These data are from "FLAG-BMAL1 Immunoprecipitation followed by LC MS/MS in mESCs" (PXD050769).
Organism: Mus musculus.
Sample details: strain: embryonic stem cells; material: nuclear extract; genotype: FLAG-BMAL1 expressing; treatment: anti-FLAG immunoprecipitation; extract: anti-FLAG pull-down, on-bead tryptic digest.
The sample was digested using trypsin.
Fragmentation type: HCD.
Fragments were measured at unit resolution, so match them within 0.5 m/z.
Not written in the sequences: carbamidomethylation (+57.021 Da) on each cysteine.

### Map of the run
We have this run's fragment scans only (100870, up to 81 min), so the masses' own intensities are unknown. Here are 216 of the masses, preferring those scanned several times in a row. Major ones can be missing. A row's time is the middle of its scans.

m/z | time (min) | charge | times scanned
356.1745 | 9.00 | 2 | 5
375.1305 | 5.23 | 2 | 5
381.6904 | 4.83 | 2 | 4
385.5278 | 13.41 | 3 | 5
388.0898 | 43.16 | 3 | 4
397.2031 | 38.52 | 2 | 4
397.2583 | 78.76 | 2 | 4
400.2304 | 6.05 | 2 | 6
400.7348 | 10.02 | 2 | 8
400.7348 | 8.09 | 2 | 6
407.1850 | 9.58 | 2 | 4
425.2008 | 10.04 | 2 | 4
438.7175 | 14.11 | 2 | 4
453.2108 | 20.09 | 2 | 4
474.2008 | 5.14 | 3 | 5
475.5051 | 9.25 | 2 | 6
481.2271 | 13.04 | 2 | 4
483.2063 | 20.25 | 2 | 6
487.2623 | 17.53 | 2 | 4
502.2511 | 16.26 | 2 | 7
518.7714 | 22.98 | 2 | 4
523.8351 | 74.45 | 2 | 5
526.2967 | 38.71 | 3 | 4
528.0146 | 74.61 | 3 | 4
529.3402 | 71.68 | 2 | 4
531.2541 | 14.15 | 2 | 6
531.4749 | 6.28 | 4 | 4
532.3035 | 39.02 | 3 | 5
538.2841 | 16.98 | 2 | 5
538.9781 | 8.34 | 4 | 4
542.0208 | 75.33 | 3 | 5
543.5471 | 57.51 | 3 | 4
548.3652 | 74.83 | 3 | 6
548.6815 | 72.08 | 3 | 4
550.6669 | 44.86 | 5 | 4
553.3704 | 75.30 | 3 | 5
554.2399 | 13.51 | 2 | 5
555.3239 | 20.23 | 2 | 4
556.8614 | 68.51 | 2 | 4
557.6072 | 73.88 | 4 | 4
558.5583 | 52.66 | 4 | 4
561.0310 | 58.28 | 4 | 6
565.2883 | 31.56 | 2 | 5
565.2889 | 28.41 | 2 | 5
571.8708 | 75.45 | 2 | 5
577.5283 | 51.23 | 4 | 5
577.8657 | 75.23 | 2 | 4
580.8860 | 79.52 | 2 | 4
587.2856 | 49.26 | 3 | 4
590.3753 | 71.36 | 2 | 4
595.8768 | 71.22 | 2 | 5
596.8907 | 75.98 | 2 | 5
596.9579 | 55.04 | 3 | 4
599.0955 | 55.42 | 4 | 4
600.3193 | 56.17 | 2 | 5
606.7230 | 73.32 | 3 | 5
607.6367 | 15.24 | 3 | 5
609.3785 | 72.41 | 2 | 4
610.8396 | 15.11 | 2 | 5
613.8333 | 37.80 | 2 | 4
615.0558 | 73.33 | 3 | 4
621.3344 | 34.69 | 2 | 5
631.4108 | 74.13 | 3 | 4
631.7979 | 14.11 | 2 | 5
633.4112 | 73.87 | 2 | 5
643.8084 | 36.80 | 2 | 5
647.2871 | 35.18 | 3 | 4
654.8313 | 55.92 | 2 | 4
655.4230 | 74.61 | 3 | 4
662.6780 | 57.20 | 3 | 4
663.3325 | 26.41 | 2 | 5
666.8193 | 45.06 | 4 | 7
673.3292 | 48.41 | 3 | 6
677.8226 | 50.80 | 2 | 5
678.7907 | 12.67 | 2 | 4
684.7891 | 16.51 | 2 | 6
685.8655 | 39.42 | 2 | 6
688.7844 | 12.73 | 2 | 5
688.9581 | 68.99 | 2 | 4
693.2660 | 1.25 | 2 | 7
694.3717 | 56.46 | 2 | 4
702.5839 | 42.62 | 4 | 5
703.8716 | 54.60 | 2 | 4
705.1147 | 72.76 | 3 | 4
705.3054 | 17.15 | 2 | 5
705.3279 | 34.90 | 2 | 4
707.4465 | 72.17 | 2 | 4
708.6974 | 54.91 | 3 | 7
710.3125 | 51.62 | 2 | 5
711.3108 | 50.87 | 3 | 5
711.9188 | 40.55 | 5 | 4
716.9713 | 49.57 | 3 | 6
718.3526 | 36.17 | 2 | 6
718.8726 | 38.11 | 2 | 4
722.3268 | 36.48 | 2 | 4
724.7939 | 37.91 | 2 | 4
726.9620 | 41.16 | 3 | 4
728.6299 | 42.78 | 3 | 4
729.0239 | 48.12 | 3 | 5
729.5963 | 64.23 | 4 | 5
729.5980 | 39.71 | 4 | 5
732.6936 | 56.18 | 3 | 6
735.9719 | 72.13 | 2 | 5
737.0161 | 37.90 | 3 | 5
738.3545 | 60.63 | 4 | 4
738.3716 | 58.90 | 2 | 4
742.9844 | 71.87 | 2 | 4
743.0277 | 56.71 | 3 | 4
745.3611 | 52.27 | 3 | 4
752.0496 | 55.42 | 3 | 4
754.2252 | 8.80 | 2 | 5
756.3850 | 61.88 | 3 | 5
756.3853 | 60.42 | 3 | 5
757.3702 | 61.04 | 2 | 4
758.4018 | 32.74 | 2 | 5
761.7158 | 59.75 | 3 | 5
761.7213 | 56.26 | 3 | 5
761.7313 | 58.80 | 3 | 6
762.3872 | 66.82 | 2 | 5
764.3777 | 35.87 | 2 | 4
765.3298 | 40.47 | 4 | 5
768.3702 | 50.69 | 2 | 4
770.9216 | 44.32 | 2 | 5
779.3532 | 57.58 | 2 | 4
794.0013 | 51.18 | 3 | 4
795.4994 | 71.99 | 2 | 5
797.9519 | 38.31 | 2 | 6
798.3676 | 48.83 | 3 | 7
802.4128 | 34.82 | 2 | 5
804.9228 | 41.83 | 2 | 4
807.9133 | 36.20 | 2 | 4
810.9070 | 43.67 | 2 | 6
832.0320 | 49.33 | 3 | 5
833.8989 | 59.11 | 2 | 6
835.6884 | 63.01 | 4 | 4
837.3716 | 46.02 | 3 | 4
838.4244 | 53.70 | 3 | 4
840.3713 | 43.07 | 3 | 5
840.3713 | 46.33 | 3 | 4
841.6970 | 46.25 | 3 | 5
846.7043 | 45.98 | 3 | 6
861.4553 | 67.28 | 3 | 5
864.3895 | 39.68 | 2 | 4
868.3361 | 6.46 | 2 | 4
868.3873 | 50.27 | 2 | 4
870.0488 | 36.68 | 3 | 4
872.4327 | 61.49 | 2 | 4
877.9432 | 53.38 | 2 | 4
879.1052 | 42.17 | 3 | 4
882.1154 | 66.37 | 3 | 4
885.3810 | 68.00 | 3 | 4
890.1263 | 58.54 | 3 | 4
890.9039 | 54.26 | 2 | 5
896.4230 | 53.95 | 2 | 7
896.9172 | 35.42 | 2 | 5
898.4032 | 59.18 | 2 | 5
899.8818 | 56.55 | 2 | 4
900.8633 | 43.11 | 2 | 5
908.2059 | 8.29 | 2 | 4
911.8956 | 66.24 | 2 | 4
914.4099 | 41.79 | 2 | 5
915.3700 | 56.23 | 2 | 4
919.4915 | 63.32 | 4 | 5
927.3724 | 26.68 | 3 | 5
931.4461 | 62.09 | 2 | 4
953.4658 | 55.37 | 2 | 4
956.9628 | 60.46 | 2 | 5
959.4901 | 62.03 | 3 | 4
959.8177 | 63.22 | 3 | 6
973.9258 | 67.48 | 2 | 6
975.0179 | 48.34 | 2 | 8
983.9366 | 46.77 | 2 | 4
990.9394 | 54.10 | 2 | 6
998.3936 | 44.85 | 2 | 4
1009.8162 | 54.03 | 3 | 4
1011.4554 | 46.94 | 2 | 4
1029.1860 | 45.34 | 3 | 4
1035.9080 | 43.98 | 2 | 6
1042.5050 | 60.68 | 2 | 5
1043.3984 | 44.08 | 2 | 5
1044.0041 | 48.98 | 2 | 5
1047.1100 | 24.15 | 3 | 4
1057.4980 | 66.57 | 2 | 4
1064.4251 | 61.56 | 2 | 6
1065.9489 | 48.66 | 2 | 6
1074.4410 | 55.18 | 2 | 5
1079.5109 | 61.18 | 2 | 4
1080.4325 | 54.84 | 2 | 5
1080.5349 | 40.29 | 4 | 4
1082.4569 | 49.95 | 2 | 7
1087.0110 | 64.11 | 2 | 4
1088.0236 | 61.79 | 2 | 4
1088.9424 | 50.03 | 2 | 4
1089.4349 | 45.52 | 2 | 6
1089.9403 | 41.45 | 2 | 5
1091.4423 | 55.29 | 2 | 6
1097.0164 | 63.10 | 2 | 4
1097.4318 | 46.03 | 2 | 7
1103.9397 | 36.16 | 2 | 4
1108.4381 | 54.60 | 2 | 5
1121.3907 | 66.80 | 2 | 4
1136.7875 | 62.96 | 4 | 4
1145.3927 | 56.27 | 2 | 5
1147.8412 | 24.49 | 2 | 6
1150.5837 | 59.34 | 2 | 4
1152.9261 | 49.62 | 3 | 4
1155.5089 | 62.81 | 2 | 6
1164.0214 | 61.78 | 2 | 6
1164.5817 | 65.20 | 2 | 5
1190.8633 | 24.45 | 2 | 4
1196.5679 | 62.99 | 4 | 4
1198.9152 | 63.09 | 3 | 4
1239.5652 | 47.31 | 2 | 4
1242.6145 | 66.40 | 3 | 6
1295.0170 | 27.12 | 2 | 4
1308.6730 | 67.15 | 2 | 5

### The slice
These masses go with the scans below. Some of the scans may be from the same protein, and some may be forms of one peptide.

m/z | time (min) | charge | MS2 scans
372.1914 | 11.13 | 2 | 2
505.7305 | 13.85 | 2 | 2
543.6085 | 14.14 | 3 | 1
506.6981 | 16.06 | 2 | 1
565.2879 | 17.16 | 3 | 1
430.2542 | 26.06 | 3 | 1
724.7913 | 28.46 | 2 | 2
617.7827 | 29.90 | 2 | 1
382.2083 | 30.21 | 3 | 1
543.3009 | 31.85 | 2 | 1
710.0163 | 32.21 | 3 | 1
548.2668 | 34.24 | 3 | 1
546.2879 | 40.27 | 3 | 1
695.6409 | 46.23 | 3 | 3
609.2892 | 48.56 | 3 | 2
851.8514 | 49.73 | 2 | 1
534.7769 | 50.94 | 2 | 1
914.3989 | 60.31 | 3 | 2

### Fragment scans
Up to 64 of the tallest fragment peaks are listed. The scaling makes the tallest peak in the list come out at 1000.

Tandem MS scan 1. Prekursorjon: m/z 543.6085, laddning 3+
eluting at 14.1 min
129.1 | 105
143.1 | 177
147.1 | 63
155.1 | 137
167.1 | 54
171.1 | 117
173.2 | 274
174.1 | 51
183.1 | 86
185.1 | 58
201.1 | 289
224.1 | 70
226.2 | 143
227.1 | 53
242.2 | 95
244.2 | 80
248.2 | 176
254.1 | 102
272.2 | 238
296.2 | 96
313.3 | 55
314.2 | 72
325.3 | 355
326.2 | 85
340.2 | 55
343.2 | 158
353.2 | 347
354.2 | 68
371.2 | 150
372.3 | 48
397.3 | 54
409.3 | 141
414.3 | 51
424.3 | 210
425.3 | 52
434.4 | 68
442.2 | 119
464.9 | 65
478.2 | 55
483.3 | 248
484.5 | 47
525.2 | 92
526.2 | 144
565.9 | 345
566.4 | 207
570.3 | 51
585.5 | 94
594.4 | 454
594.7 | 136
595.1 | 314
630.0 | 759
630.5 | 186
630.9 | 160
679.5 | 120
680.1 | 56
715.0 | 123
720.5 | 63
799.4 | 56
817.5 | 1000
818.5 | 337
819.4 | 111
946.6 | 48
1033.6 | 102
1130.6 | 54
Peptide matches:
1) EAAVAGPSEPGGKTETK (prob. 99%)
Source protein: G patch domain-containing protein 8 (Gpatch8, A2A6A1)
Ions assigned: 817.5 y8, 630.0 y13(2+), 594.4 y12(2+), 353.2 b4-H2O, 565.9 y11(2+), 818.5 y8 13C, 201.1 b2, 173.2 a2, 272.2 b3, 424.3 b5-H2O, 248.2 y2, 343.2 a4, 371.2 b4, 409.3 y8(2+), 715.0 y15(2+), 679.5 y14(2+), 442.2 b5, 129.1 y1-H2O, 1033.6 y10, 254.1 b3-H2O, 585.5 y12-H2O(2+), 183.1 b2-H2O, 244.2 a3, 354.2 b4-H2O 13C, 464.9 y9-H2O(2+), 720.5 y7, 147.1 y1, 478.2 y4, 1130.6 y11, 425.3 b5-H2O 13C, 372.3 b4 13C, 946.6 y9

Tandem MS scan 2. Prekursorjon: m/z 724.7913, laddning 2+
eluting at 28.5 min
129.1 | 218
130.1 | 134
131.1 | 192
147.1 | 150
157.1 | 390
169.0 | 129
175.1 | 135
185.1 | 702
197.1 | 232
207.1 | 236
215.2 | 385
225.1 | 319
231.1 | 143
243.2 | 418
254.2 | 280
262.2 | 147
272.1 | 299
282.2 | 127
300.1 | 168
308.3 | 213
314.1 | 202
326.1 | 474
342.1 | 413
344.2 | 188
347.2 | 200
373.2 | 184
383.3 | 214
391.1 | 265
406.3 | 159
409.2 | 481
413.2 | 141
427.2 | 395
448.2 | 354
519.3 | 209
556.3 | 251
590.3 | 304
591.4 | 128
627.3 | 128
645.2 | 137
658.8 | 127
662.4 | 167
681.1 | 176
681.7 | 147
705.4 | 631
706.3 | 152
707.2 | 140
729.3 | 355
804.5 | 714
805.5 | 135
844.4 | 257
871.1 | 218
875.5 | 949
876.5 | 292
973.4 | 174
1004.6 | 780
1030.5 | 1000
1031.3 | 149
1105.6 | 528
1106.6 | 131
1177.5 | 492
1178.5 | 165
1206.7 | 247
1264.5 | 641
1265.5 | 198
Peptide matches:
1) SPSFGEDCYGSSR (prob. 99%)
Source protein: Dual specificity protein kinase CLK3 (Clk3, O35492)
Ions assigned: 1030.5 y9, 185.1 b2, 1264.5 y11, 1177.5 y10, 157.1 a2 or y1-H2O, 729.3 y6, 448.2 a5, 272.1 b3, 254.2 b3-H2O, 844.4 y7, 1265.5 y11 13C, 973.4 y8, 1178.5 y10 13C, 406.3 y4, 1031.3 y9 13C, 262.2 y2, 175.1 y1

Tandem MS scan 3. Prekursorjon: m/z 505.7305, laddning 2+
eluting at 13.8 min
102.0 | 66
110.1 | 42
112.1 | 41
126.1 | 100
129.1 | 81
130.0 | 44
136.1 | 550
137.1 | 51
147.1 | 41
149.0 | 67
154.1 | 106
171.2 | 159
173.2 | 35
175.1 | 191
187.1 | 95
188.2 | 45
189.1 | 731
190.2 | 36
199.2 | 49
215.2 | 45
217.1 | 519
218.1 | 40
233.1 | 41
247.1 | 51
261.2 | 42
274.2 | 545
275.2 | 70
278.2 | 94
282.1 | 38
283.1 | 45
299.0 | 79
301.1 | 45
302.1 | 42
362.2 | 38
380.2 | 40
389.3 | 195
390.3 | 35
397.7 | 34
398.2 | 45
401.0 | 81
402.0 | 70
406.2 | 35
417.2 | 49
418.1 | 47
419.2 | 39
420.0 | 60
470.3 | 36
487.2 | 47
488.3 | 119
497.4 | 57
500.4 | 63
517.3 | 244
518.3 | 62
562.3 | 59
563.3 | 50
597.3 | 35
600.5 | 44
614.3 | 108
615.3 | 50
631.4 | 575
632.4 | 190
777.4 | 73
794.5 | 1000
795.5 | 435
Peptide matches:
1) SEYNQDVR (prob. 99%)
Source protein: A-kinase anchor protein 17B (Akap17b, A2A3V1)
Ions assigned: 794.5 y6, 189.1 a2, 631.4 y5, 136.1 immonium Y, 274.2 y2, 217.1 b2, 795.5 y6 13C, 517.3 y4, 389.3 y3, 175.1 y1, 632.4 y5 13C, 614.3 y5-NH3, 777.4 y6-NH3, 500.4 y4-NH3, 518.3 y4 13C, 615.3 y5-NH3 13C, 199.2 b2-H2O, 380.2 b3, 362.2 b3-H2O, 390.3 y3 13C

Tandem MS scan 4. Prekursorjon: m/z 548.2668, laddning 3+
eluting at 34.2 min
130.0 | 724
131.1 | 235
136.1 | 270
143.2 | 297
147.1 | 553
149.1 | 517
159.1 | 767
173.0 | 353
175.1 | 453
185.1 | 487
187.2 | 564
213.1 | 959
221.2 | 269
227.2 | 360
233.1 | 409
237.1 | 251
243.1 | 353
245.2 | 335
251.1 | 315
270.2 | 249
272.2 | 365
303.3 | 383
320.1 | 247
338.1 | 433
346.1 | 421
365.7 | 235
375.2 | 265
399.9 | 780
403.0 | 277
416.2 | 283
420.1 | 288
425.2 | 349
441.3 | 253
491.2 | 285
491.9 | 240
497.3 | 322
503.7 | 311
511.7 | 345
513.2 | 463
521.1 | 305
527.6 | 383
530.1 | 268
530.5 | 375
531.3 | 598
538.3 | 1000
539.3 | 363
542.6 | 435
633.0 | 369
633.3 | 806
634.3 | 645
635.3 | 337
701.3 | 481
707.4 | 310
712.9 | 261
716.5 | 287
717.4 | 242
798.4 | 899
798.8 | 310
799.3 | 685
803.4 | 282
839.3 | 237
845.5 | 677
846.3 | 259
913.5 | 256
Peptide matches:
1) YRSPEPDPYLSYR (prob. 99%)
Source protein: Dual specificity protein kinase CLK3 (Clk3, O35492)
Ions assigned: 538.3 y4, 798.4 y6, 633.3 b5, 399.9 y6(2+), 845.5 b7, 701.3 y5, 175.1 y1, 542.6 parent-H2O(3+), 338.1 y2, 539.3 y4 13C, 425.2 y3, 136.1 immonium Y, 846.3 b7 13C, 913.5 y7, 320.1 b2, 365.7 b6(2+)

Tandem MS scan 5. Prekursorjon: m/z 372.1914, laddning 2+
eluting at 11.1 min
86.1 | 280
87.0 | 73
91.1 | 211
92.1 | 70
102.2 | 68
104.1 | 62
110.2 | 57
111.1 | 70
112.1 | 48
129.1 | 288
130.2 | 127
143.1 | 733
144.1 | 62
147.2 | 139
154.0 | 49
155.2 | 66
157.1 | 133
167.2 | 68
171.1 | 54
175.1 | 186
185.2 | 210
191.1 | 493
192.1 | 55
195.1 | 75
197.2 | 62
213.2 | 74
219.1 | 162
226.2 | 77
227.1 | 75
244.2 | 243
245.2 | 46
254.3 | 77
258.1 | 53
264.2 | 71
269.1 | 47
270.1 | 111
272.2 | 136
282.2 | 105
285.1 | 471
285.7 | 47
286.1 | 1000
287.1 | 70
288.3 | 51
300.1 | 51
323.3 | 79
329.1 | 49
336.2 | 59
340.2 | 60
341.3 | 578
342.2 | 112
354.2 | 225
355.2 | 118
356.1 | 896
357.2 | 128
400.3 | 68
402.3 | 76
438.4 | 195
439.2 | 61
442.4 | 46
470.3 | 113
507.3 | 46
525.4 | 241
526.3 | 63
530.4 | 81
Peptide matches:
1) SMSPPPK (prob. 99%)
Source protein: Serine/arginine-rich splicing factor 6 (Srsf6, Q3TWW8)
Ions assigned: 341.3 y3, 191.1 a2, 129.1 y1-H2O, 244.2 y2, 525.4 y5, 438.4 y4, 219.1 b2, 147.2 y1, 323.3 y3-H2O, 226.2 y2-H2O, 526.3 y5 13C, 104.1 immonium M, 439.2 y4 13C, 507.3 y5-H2O

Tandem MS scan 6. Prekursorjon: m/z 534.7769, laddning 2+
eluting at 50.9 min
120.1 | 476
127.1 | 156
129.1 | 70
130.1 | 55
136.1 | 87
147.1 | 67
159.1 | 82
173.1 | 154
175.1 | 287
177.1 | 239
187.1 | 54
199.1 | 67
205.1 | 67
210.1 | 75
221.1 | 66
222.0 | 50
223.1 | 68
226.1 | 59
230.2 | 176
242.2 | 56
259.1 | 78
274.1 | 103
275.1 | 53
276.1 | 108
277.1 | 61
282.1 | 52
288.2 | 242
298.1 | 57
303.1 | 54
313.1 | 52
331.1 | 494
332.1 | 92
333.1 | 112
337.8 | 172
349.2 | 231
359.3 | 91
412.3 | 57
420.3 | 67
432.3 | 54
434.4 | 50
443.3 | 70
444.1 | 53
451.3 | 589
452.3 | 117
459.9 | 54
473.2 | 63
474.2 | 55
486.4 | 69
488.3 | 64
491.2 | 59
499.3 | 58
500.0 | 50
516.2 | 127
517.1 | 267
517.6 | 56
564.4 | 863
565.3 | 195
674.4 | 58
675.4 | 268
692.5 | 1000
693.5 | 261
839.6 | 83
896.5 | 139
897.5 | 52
Peptide matches:
1) GDGFQIYLR (prob. 99%)
Source protein: A-kinase anchor protein 17B (Akap17b, A2A3V1)
Ions assigned: 692.5 y5, 564.4 y4, 451.3 y3, 120.1 immonium F, 175.1 y1, 675.4 y5-NH3, 693.5 y5 13C, 288.2 y2, 349.2 a4, 565.3 y4 13C, 230.2 b3, 173.1 b2, 896.5 y7, 452.3 y3 13C, 136.1 immonium Y, 839.6 y6, 420.3 y6(2+), 488.3 b5-NH3, 897.5 y7 13C, 434.4 y3-NH3

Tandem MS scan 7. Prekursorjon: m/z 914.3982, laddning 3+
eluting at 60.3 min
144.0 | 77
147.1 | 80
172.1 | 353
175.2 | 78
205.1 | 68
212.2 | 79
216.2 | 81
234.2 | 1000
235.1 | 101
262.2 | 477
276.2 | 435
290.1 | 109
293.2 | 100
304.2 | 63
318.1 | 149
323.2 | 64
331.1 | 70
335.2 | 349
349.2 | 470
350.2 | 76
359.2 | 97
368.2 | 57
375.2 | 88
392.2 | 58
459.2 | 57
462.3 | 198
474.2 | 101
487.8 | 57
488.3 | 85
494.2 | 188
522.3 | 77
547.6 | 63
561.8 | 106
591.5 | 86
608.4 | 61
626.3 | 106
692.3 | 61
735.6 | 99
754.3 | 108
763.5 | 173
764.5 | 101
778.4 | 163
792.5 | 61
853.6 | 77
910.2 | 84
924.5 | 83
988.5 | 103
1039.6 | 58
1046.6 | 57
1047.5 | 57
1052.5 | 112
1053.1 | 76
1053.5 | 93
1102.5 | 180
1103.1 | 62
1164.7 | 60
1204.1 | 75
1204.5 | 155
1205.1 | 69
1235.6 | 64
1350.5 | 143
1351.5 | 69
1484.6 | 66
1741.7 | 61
Peptide matches:
1) NGYGFVEFEDSRDADDAVYELN[Deamidated]SK (prob. 99%)
Source protein: Serine/arginine-rich splicing factor 6 (Srsf6, Q3TWW8)
Ions assigned: 234.2 y2, 349.2 y3, 172.1 b2, 335.2 b3, 462.3 y4, 1102.5 y19(2+), 1204.5 y21(2+), 318.1 b3-NH3, 1052.5 y18(2+), 754.3 y6, 375.2 b4-NH3, 591.5 y5, 924.5 y8, 216.2 y2-H2O, 147.1 y1, 175.2 y3(2+), 853.6 y7, 350.2 y3 13C, 331.1 y3-H2O, 692.3 b12-H2O(2+), 792.5 y14(2+), 392.2 b4, 1039.6 y9

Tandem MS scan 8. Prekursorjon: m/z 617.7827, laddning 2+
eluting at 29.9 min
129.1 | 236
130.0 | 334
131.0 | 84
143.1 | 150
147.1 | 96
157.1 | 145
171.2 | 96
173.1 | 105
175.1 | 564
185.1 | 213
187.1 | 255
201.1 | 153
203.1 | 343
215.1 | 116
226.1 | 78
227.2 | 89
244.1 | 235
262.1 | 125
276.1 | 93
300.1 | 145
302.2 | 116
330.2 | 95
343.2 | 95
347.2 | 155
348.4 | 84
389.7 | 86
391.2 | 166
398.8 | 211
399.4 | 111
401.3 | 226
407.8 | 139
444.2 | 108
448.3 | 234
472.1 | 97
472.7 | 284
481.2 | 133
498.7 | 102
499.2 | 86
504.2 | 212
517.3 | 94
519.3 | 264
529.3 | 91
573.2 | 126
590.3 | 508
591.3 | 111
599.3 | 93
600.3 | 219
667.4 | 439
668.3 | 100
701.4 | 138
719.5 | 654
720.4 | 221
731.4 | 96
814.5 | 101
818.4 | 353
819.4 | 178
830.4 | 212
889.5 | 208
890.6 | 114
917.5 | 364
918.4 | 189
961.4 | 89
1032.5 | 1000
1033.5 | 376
Peptide matches:
1) TTDSYYLESR (prob. 99%)
Source protein: Dual specificity protein kinase CLK1 (Clk1, P22518)
Ions assigned: 1032.5 y8, 175.1 y1 or a2, 667.4 y5, 1033.5 y8 13C, 917.5 y7, 203.1 b2, 244.1 y2-H2O, 185.1 b2-H2O, 504.2 y4, 830.4 y6, 918.4 y7 13C, 391.2 y3, 157.1 y1-H2O, 300.1 b3-H2O, 262.1 y2, 668.3 y5 13C, 731.4 b6

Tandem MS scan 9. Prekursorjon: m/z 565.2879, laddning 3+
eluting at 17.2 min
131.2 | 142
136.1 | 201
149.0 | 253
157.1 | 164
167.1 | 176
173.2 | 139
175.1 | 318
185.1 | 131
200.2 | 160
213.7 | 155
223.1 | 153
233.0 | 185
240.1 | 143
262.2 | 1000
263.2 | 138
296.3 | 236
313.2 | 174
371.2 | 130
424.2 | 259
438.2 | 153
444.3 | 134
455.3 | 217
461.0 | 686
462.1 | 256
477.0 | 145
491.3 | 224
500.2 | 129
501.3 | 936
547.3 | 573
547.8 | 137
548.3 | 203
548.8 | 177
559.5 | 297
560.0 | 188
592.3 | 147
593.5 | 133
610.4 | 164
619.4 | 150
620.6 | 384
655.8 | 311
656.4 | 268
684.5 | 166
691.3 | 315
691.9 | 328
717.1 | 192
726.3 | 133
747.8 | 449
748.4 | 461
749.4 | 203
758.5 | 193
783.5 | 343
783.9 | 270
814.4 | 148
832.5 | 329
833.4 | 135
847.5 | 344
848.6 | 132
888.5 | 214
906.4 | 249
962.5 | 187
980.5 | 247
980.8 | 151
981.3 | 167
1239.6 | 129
Peptide matches:
1) KALAAGGYDVEKNN[Deamidated]SR (prob. 90%)
2) KALAAGGYDVEKN[Deamidated]NSR (prob. 5%)
Localization is not certain.
Source protein: Histone H1.5 (H1-5, P43276)
Ions assigned for the first candidate: 262.2 y2, 748.4 y6, 747.8 y14(2+), 620.6 y11(2+), 847.5 y7, 783.5 y15(2+), 175.1 y1, 691.3 y13(2+), 655.8 y12(2+), 559.5 parent-H2O(3+), 424.2 b9(2+) or y7(2+), 296.3 b3-NH3, 491.3 y4, 455.3 b5, 749.4 y6 13C, 136.1 immonium Y, 717.1 b14(2+), 962.5 y8, 313.2 b3, 157.1 y1-H2O or b3(2+), 200.2 b2, 619.4 y5, 848.6 y7 13C, 1239.6 y11

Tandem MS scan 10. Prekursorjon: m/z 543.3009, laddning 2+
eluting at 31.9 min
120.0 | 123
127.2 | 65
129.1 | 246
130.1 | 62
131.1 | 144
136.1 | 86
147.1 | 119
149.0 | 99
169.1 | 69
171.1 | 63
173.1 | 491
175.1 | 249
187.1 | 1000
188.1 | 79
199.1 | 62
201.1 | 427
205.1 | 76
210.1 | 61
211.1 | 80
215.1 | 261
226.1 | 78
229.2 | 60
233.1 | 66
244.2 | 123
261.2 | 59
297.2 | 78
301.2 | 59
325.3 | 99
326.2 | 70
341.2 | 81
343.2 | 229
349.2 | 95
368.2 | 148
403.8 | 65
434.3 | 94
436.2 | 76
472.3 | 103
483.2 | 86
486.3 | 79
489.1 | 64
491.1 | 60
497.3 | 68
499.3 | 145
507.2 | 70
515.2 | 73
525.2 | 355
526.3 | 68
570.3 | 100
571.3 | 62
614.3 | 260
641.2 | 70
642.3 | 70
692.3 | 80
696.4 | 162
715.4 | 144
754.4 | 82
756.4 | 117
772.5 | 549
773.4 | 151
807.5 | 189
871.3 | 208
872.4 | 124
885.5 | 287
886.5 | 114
Peptide matches:
1) SLLGTAAEPAR (prob. 99%)
Source protein: Tetratricopeptide repeat domain 14 (Ttc14, A0A8V5I5B0)
Ions assigned: 772.5 y8, 173.1 a2, 201.1 b2, 525.2 b6-H2O, 885.5 y9, 614.3 y6 or b7, 175.1 y1, 343.2 y3, 773.4 y8 13C, 715.4 y7, 886.5 y9 13C, 472.3 y4 or b5, 325.3 y3-H2O, 754.4 y8-H2O, 297.2 b3-NH3, 229.2 y2-NH3

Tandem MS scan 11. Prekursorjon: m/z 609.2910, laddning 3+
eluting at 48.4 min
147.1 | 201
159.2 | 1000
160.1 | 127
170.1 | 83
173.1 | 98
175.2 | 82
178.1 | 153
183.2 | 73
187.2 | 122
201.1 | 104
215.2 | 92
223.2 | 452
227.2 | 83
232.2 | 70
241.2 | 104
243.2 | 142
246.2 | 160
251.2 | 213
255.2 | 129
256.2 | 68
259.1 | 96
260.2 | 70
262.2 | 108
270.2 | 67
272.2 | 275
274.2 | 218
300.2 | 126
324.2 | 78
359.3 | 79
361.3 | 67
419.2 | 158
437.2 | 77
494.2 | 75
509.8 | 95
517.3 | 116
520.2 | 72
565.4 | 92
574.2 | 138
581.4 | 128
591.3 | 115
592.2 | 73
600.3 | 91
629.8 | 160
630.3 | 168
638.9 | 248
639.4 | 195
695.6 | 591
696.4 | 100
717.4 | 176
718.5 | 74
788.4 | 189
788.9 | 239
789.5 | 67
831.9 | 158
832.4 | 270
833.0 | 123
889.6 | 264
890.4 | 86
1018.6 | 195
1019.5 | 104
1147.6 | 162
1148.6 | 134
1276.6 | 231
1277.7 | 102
Peptide matches:
1) YSWLEEEGDSIRVDK (prob. 99%)
Source protein: A-kinase anchor protein 17B (Akap17b, A2A3V1)
Ions assigned: 159.2 immonium W, 695.6 y12(2+), 223.2 a2, 889.6 y8, 638.9 y11(2+), 1276.6 y11, 251.2 b2, 147.1 y1, 1018.6 y9, 788.4 y13(2+), 717.4 y6, 1147.6 y10, 629.8 y11-H2O(2+), 419.2 b3-H2O, 574.2 y10(2+), 1148.6 y10 13C, 517.3 y4, 262.2 y2, 1019.5 y9 13C, 1277.7 y11 13C, 509.8 y9(2+), 565.4 y10-H2O(2+), 890.4 y8 13C, 359.3 y6(2+), 437.2 b3, 718.5 y6 13C, 361.3 y3

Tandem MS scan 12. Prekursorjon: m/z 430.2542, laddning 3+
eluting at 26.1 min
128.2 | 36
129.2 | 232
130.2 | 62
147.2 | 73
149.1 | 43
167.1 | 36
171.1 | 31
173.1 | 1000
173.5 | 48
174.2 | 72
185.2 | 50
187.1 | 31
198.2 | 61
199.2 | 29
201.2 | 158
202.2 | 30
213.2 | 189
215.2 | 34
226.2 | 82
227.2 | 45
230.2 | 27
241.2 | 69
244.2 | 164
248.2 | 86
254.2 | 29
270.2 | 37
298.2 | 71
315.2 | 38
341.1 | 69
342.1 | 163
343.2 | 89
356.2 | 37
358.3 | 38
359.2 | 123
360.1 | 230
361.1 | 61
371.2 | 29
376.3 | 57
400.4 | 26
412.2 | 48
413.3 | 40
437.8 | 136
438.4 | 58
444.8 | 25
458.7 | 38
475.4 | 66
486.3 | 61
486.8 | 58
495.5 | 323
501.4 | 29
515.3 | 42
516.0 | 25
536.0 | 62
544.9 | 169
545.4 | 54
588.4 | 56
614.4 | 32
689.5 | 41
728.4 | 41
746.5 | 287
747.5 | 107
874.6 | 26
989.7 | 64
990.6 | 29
Peptide matches:
1) SLVN[Deamidated]KGTLVQTK (prob. 98%)
Source protein: Histone H1.1 (H1-1, P43275)
Ions assigned: 173.1 a2, 495.5 y9(2+), 746.5 y7, 129.2 y1-H2O, 544.9 y10(2+), 201.2 b2, 437.8 y8(2+), 359.2 y3-NH3, 747.5 y7 13C, 248.2 y2, 147.2 y1, 475.4 y4, 989.7 y9, 376.3 y3, 588.4 y5, 728.4 y7-H2O, 689.5 y6, 358.3 y3-H2O, 990.6 y9 13C, 230.2 y2-H2O, 874.6 y8

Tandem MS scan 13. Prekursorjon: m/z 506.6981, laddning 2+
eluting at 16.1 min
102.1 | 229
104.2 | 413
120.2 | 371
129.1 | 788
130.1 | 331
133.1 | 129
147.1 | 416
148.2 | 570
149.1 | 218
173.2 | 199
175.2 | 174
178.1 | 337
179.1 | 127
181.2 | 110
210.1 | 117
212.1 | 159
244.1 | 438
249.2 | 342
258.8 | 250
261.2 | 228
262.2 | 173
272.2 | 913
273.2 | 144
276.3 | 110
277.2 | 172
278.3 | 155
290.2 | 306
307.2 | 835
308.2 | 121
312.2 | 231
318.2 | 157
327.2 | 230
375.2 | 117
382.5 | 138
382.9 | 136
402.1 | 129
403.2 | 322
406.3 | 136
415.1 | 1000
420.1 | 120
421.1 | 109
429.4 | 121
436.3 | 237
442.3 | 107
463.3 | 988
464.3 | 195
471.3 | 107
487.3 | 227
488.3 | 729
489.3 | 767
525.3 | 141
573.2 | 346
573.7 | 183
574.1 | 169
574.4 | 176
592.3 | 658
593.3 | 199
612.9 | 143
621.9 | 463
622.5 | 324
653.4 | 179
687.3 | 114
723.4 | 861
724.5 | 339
Peptide matches:
1) ECMEGVCK (prob. 99%)
Source protein: Enhancer of rudimentary homolog (Erh, P84089)
Ions assigned: 463.3 y4, 272.2 b2-H2O, 723.4 y6, 307.2 y2, 129.1 y1-H2O, 592.3 y5, 147.1 y1, 104.2 immonium M, 724.5 y6 13C, 403.2 b3-H2O, 290.2 b2, 102.1 a1, 593.3 y5 13C, 464.3 y4 13C, 406.3 y3, 442.3 y7(2+)

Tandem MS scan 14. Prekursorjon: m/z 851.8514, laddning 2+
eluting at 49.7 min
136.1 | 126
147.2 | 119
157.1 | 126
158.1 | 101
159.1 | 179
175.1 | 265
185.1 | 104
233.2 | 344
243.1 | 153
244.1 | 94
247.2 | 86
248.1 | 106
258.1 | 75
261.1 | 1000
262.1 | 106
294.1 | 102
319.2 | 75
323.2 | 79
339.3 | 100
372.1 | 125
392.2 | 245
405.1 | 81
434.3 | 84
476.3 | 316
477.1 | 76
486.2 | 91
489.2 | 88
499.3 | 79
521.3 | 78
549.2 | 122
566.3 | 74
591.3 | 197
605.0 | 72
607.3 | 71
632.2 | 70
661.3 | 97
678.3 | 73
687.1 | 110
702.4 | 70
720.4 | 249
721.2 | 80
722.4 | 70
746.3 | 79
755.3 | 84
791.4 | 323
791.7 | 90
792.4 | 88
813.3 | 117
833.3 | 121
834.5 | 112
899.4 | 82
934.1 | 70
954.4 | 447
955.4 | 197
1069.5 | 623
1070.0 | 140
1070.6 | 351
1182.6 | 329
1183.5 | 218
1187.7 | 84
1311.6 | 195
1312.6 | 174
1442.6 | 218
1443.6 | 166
Peptide matches:
1) MEMELDYAEDATER (prob. 99%)
Source protein: G patch domain-containing protein 8 (Gpatch8, A2A6A1)
Ions assigned: 261.1 b2, 1069.5 y9, 954.4 y8, 233.2 a2, 1182.6 y10, 791.4 y7, 476.3 y4, 175.1 y1, 720.4 y6, 392.2 b3, 1183.5 y10 13C, 1442.6 y12, 591.3 y5, 955.4 y8 13C, 1311.6 y11, 1312.6 y11 13C, 1443.6 y12 13C, 243.1 b2-H2O, 136.1 immonium Y, 157.1 y1-H2O, 405.1 y3, 721.2 y6 13C, 521.3 b4, 702.4 y6-H2O

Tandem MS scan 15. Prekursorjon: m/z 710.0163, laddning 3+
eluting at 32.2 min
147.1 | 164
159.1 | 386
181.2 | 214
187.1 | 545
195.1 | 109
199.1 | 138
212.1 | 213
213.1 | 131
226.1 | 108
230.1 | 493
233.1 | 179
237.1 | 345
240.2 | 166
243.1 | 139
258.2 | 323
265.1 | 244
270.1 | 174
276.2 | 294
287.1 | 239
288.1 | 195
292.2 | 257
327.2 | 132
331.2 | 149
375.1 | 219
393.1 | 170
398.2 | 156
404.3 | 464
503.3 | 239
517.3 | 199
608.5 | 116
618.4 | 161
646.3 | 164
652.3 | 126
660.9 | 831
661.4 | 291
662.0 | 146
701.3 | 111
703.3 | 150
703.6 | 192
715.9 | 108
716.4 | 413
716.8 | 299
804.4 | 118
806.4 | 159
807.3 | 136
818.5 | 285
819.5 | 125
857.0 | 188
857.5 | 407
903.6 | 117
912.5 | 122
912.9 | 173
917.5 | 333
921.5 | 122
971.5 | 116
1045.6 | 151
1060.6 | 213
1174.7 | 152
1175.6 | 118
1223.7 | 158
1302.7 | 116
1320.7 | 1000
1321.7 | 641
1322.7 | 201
Peptide matches:
1) ADTQTYQPYNKDWIKEK (prob. 99%)
Source protein: Enhancer of rudimentary homolog (Erh, P84089)
Ions assigned: 1320.7 y10, 660.9 y10(2+), 1321.7 y10 13C, 187.1 b2, 404.3 y3, 159.1 immonium W, 258.2 y2-H2O, 276.2 y2, 818.5 y6, 1060.6 y8, 517.3 b5 or y4, 857.0 y13(2+), 270.1 b3-H2O, 147.1 y1, 806.4 b13(2+) or y12(2+), 1223.7 y9, 398.2 b4-H2O, 703.3 y5, 819.5 y6 13C, 921.5 y14(2+), 971.5 y15(2+), 1302.7 y10-H2O, 715.9 y11-H2O(2+)

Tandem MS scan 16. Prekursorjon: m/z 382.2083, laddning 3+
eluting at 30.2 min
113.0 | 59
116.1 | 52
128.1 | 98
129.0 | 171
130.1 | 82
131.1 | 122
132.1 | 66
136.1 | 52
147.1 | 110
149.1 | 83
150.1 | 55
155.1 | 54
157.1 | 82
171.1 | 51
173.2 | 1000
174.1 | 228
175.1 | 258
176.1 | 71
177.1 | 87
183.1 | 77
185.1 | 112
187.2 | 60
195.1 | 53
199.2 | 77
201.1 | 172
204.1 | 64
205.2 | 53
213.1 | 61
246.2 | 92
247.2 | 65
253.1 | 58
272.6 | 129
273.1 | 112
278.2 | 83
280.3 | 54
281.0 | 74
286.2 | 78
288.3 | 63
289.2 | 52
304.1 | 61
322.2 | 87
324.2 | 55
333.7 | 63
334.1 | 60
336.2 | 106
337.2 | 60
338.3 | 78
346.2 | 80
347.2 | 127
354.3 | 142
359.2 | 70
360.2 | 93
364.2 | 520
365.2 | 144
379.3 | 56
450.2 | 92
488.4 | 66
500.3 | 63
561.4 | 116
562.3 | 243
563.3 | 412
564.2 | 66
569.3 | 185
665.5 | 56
Peptide matches: no reliable match

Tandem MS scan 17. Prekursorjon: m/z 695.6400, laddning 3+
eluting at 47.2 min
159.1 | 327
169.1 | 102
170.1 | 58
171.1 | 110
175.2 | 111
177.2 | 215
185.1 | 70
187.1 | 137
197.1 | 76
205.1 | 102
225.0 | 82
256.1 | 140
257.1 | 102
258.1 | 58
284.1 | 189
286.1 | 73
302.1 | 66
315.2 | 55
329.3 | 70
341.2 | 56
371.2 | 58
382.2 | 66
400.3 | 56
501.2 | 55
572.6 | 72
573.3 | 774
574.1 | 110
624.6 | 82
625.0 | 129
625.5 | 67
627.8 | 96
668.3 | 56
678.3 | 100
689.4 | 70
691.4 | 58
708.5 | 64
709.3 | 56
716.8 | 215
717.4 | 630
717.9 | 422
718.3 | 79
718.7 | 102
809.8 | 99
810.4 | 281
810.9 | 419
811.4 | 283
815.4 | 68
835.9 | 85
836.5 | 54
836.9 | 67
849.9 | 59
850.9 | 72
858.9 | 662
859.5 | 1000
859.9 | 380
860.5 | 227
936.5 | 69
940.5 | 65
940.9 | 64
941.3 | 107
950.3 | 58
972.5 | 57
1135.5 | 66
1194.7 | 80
Peptide matches: unidentified

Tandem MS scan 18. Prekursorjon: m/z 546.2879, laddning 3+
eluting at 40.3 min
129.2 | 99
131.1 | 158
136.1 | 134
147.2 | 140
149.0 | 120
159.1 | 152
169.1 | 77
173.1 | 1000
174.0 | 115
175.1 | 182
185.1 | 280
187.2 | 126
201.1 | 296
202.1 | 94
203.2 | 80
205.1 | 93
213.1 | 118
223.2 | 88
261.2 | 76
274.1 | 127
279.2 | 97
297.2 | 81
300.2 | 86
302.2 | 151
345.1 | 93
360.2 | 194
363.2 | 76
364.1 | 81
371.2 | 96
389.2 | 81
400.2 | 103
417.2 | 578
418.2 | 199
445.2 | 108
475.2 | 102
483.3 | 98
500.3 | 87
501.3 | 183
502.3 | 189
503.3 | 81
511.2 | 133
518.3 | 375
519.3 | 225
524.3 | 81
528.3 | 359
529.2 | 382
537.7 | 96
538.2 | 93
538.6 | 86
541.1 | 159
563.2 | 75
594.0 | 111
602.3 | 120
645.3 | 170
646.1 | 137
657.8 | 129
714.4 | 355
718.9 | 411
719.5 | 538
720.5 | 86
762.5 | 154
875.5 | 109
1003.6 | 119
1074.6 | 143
Peptide matches:
1) TVFSQAQLCALKDR (prob. 99%)
Source protein: Homeobox protein NANOG (Nanog, Q80Z64)
Ions assigned: 173.1 a2, 417.2 b4-H2O, 718.9 y12(2+), 518.3 b9(2+), 201.1 b2, 418.2 y3, 502.3 y8(2+), 175.1 y1, 645.3 y11(2+), 762.5 y6 or b7, 1074.6 y9, 602.3 y5, 1003.6 y8, 875.5 y7 or b8, 537.7 y9(2+), 563.2 b5

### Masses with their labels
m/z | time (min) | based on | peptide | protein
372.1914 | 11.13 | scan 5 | SMSPPPK | Srsf6
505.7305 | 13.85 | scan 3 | SEYNQDVR | Akap17b
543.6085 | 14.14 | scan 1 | EAAVAGPSEPGGKTETK | Gpatch8
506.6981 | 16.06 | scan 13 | ECMEGVCK | Erh
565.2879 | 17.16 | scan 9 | KALAAGGYDVEKNN[Deamidated]SR (site uncertain) | H1-5
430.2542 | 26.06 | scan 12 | SLVN[Deamidated]KGTLVQTK | H1-1
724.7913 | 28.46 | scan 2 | SPSFGEDCYGSSR | Clk3
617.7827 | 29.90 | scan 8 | TTDSYYLESR | Clk1
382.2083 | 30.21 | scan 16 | unlabelled | -
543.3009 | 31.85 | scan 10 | SLLGTAAEPAR | Ttc14
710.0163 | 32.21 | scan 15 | ADTQTYQPYNKDWIKEK | Erh
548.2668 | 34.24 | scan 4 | YRSPEPDPYLSYR | Clk3
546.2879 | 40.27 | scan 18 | TVFSQAQLCALKDR | Nanog
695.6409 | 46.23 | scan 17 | unlabelled | -
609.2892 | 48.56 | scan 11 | YSWLEEEGDSIRVDK | Akap17b
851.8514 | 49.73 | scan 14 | MEMELDYAEDATER | Gpatch8
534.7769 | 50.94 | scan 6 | GDGFQIYLR | Akap17b
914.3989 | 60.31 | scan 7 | NGYGFVEFEDSRDADDAVYELN[Deamidated]SK | Srsf6

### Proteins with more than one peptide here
- Scans 1 and 14: 2 peptides of G patch domain-containing protein 8 (Gpatch8, A2A6A1). These scans cover residues 84-97 and 467-483 of its 1505 residues.
- Scans 2 and 4: 2 peptides of Dual specificity protein kinase CLK3 (Clk3, O35492). These scans cover residues 7-19 and 76-88 of its 490 residues.
- Scans 3, 6 and 11: 3 peptides of A-kinase anchor protein 17B (Akap17b, A2A3V1). These scans cover residues 600-608, 809-823 and 904-911 of its 959 residues.
- Scans 5 and 7: 2 peptides of Serine/arginine-rich splicing factor 6 (Srsf6, Q3TWW8). These scans cover residues 35-58 and 314-320 of its 339 residues.
- Scans 13 and 15: 2 peptides of Enhancer of rudimentary homolog (Erh, P84089). These scans cover residues 27-34 and 74-90 of its 104 residues.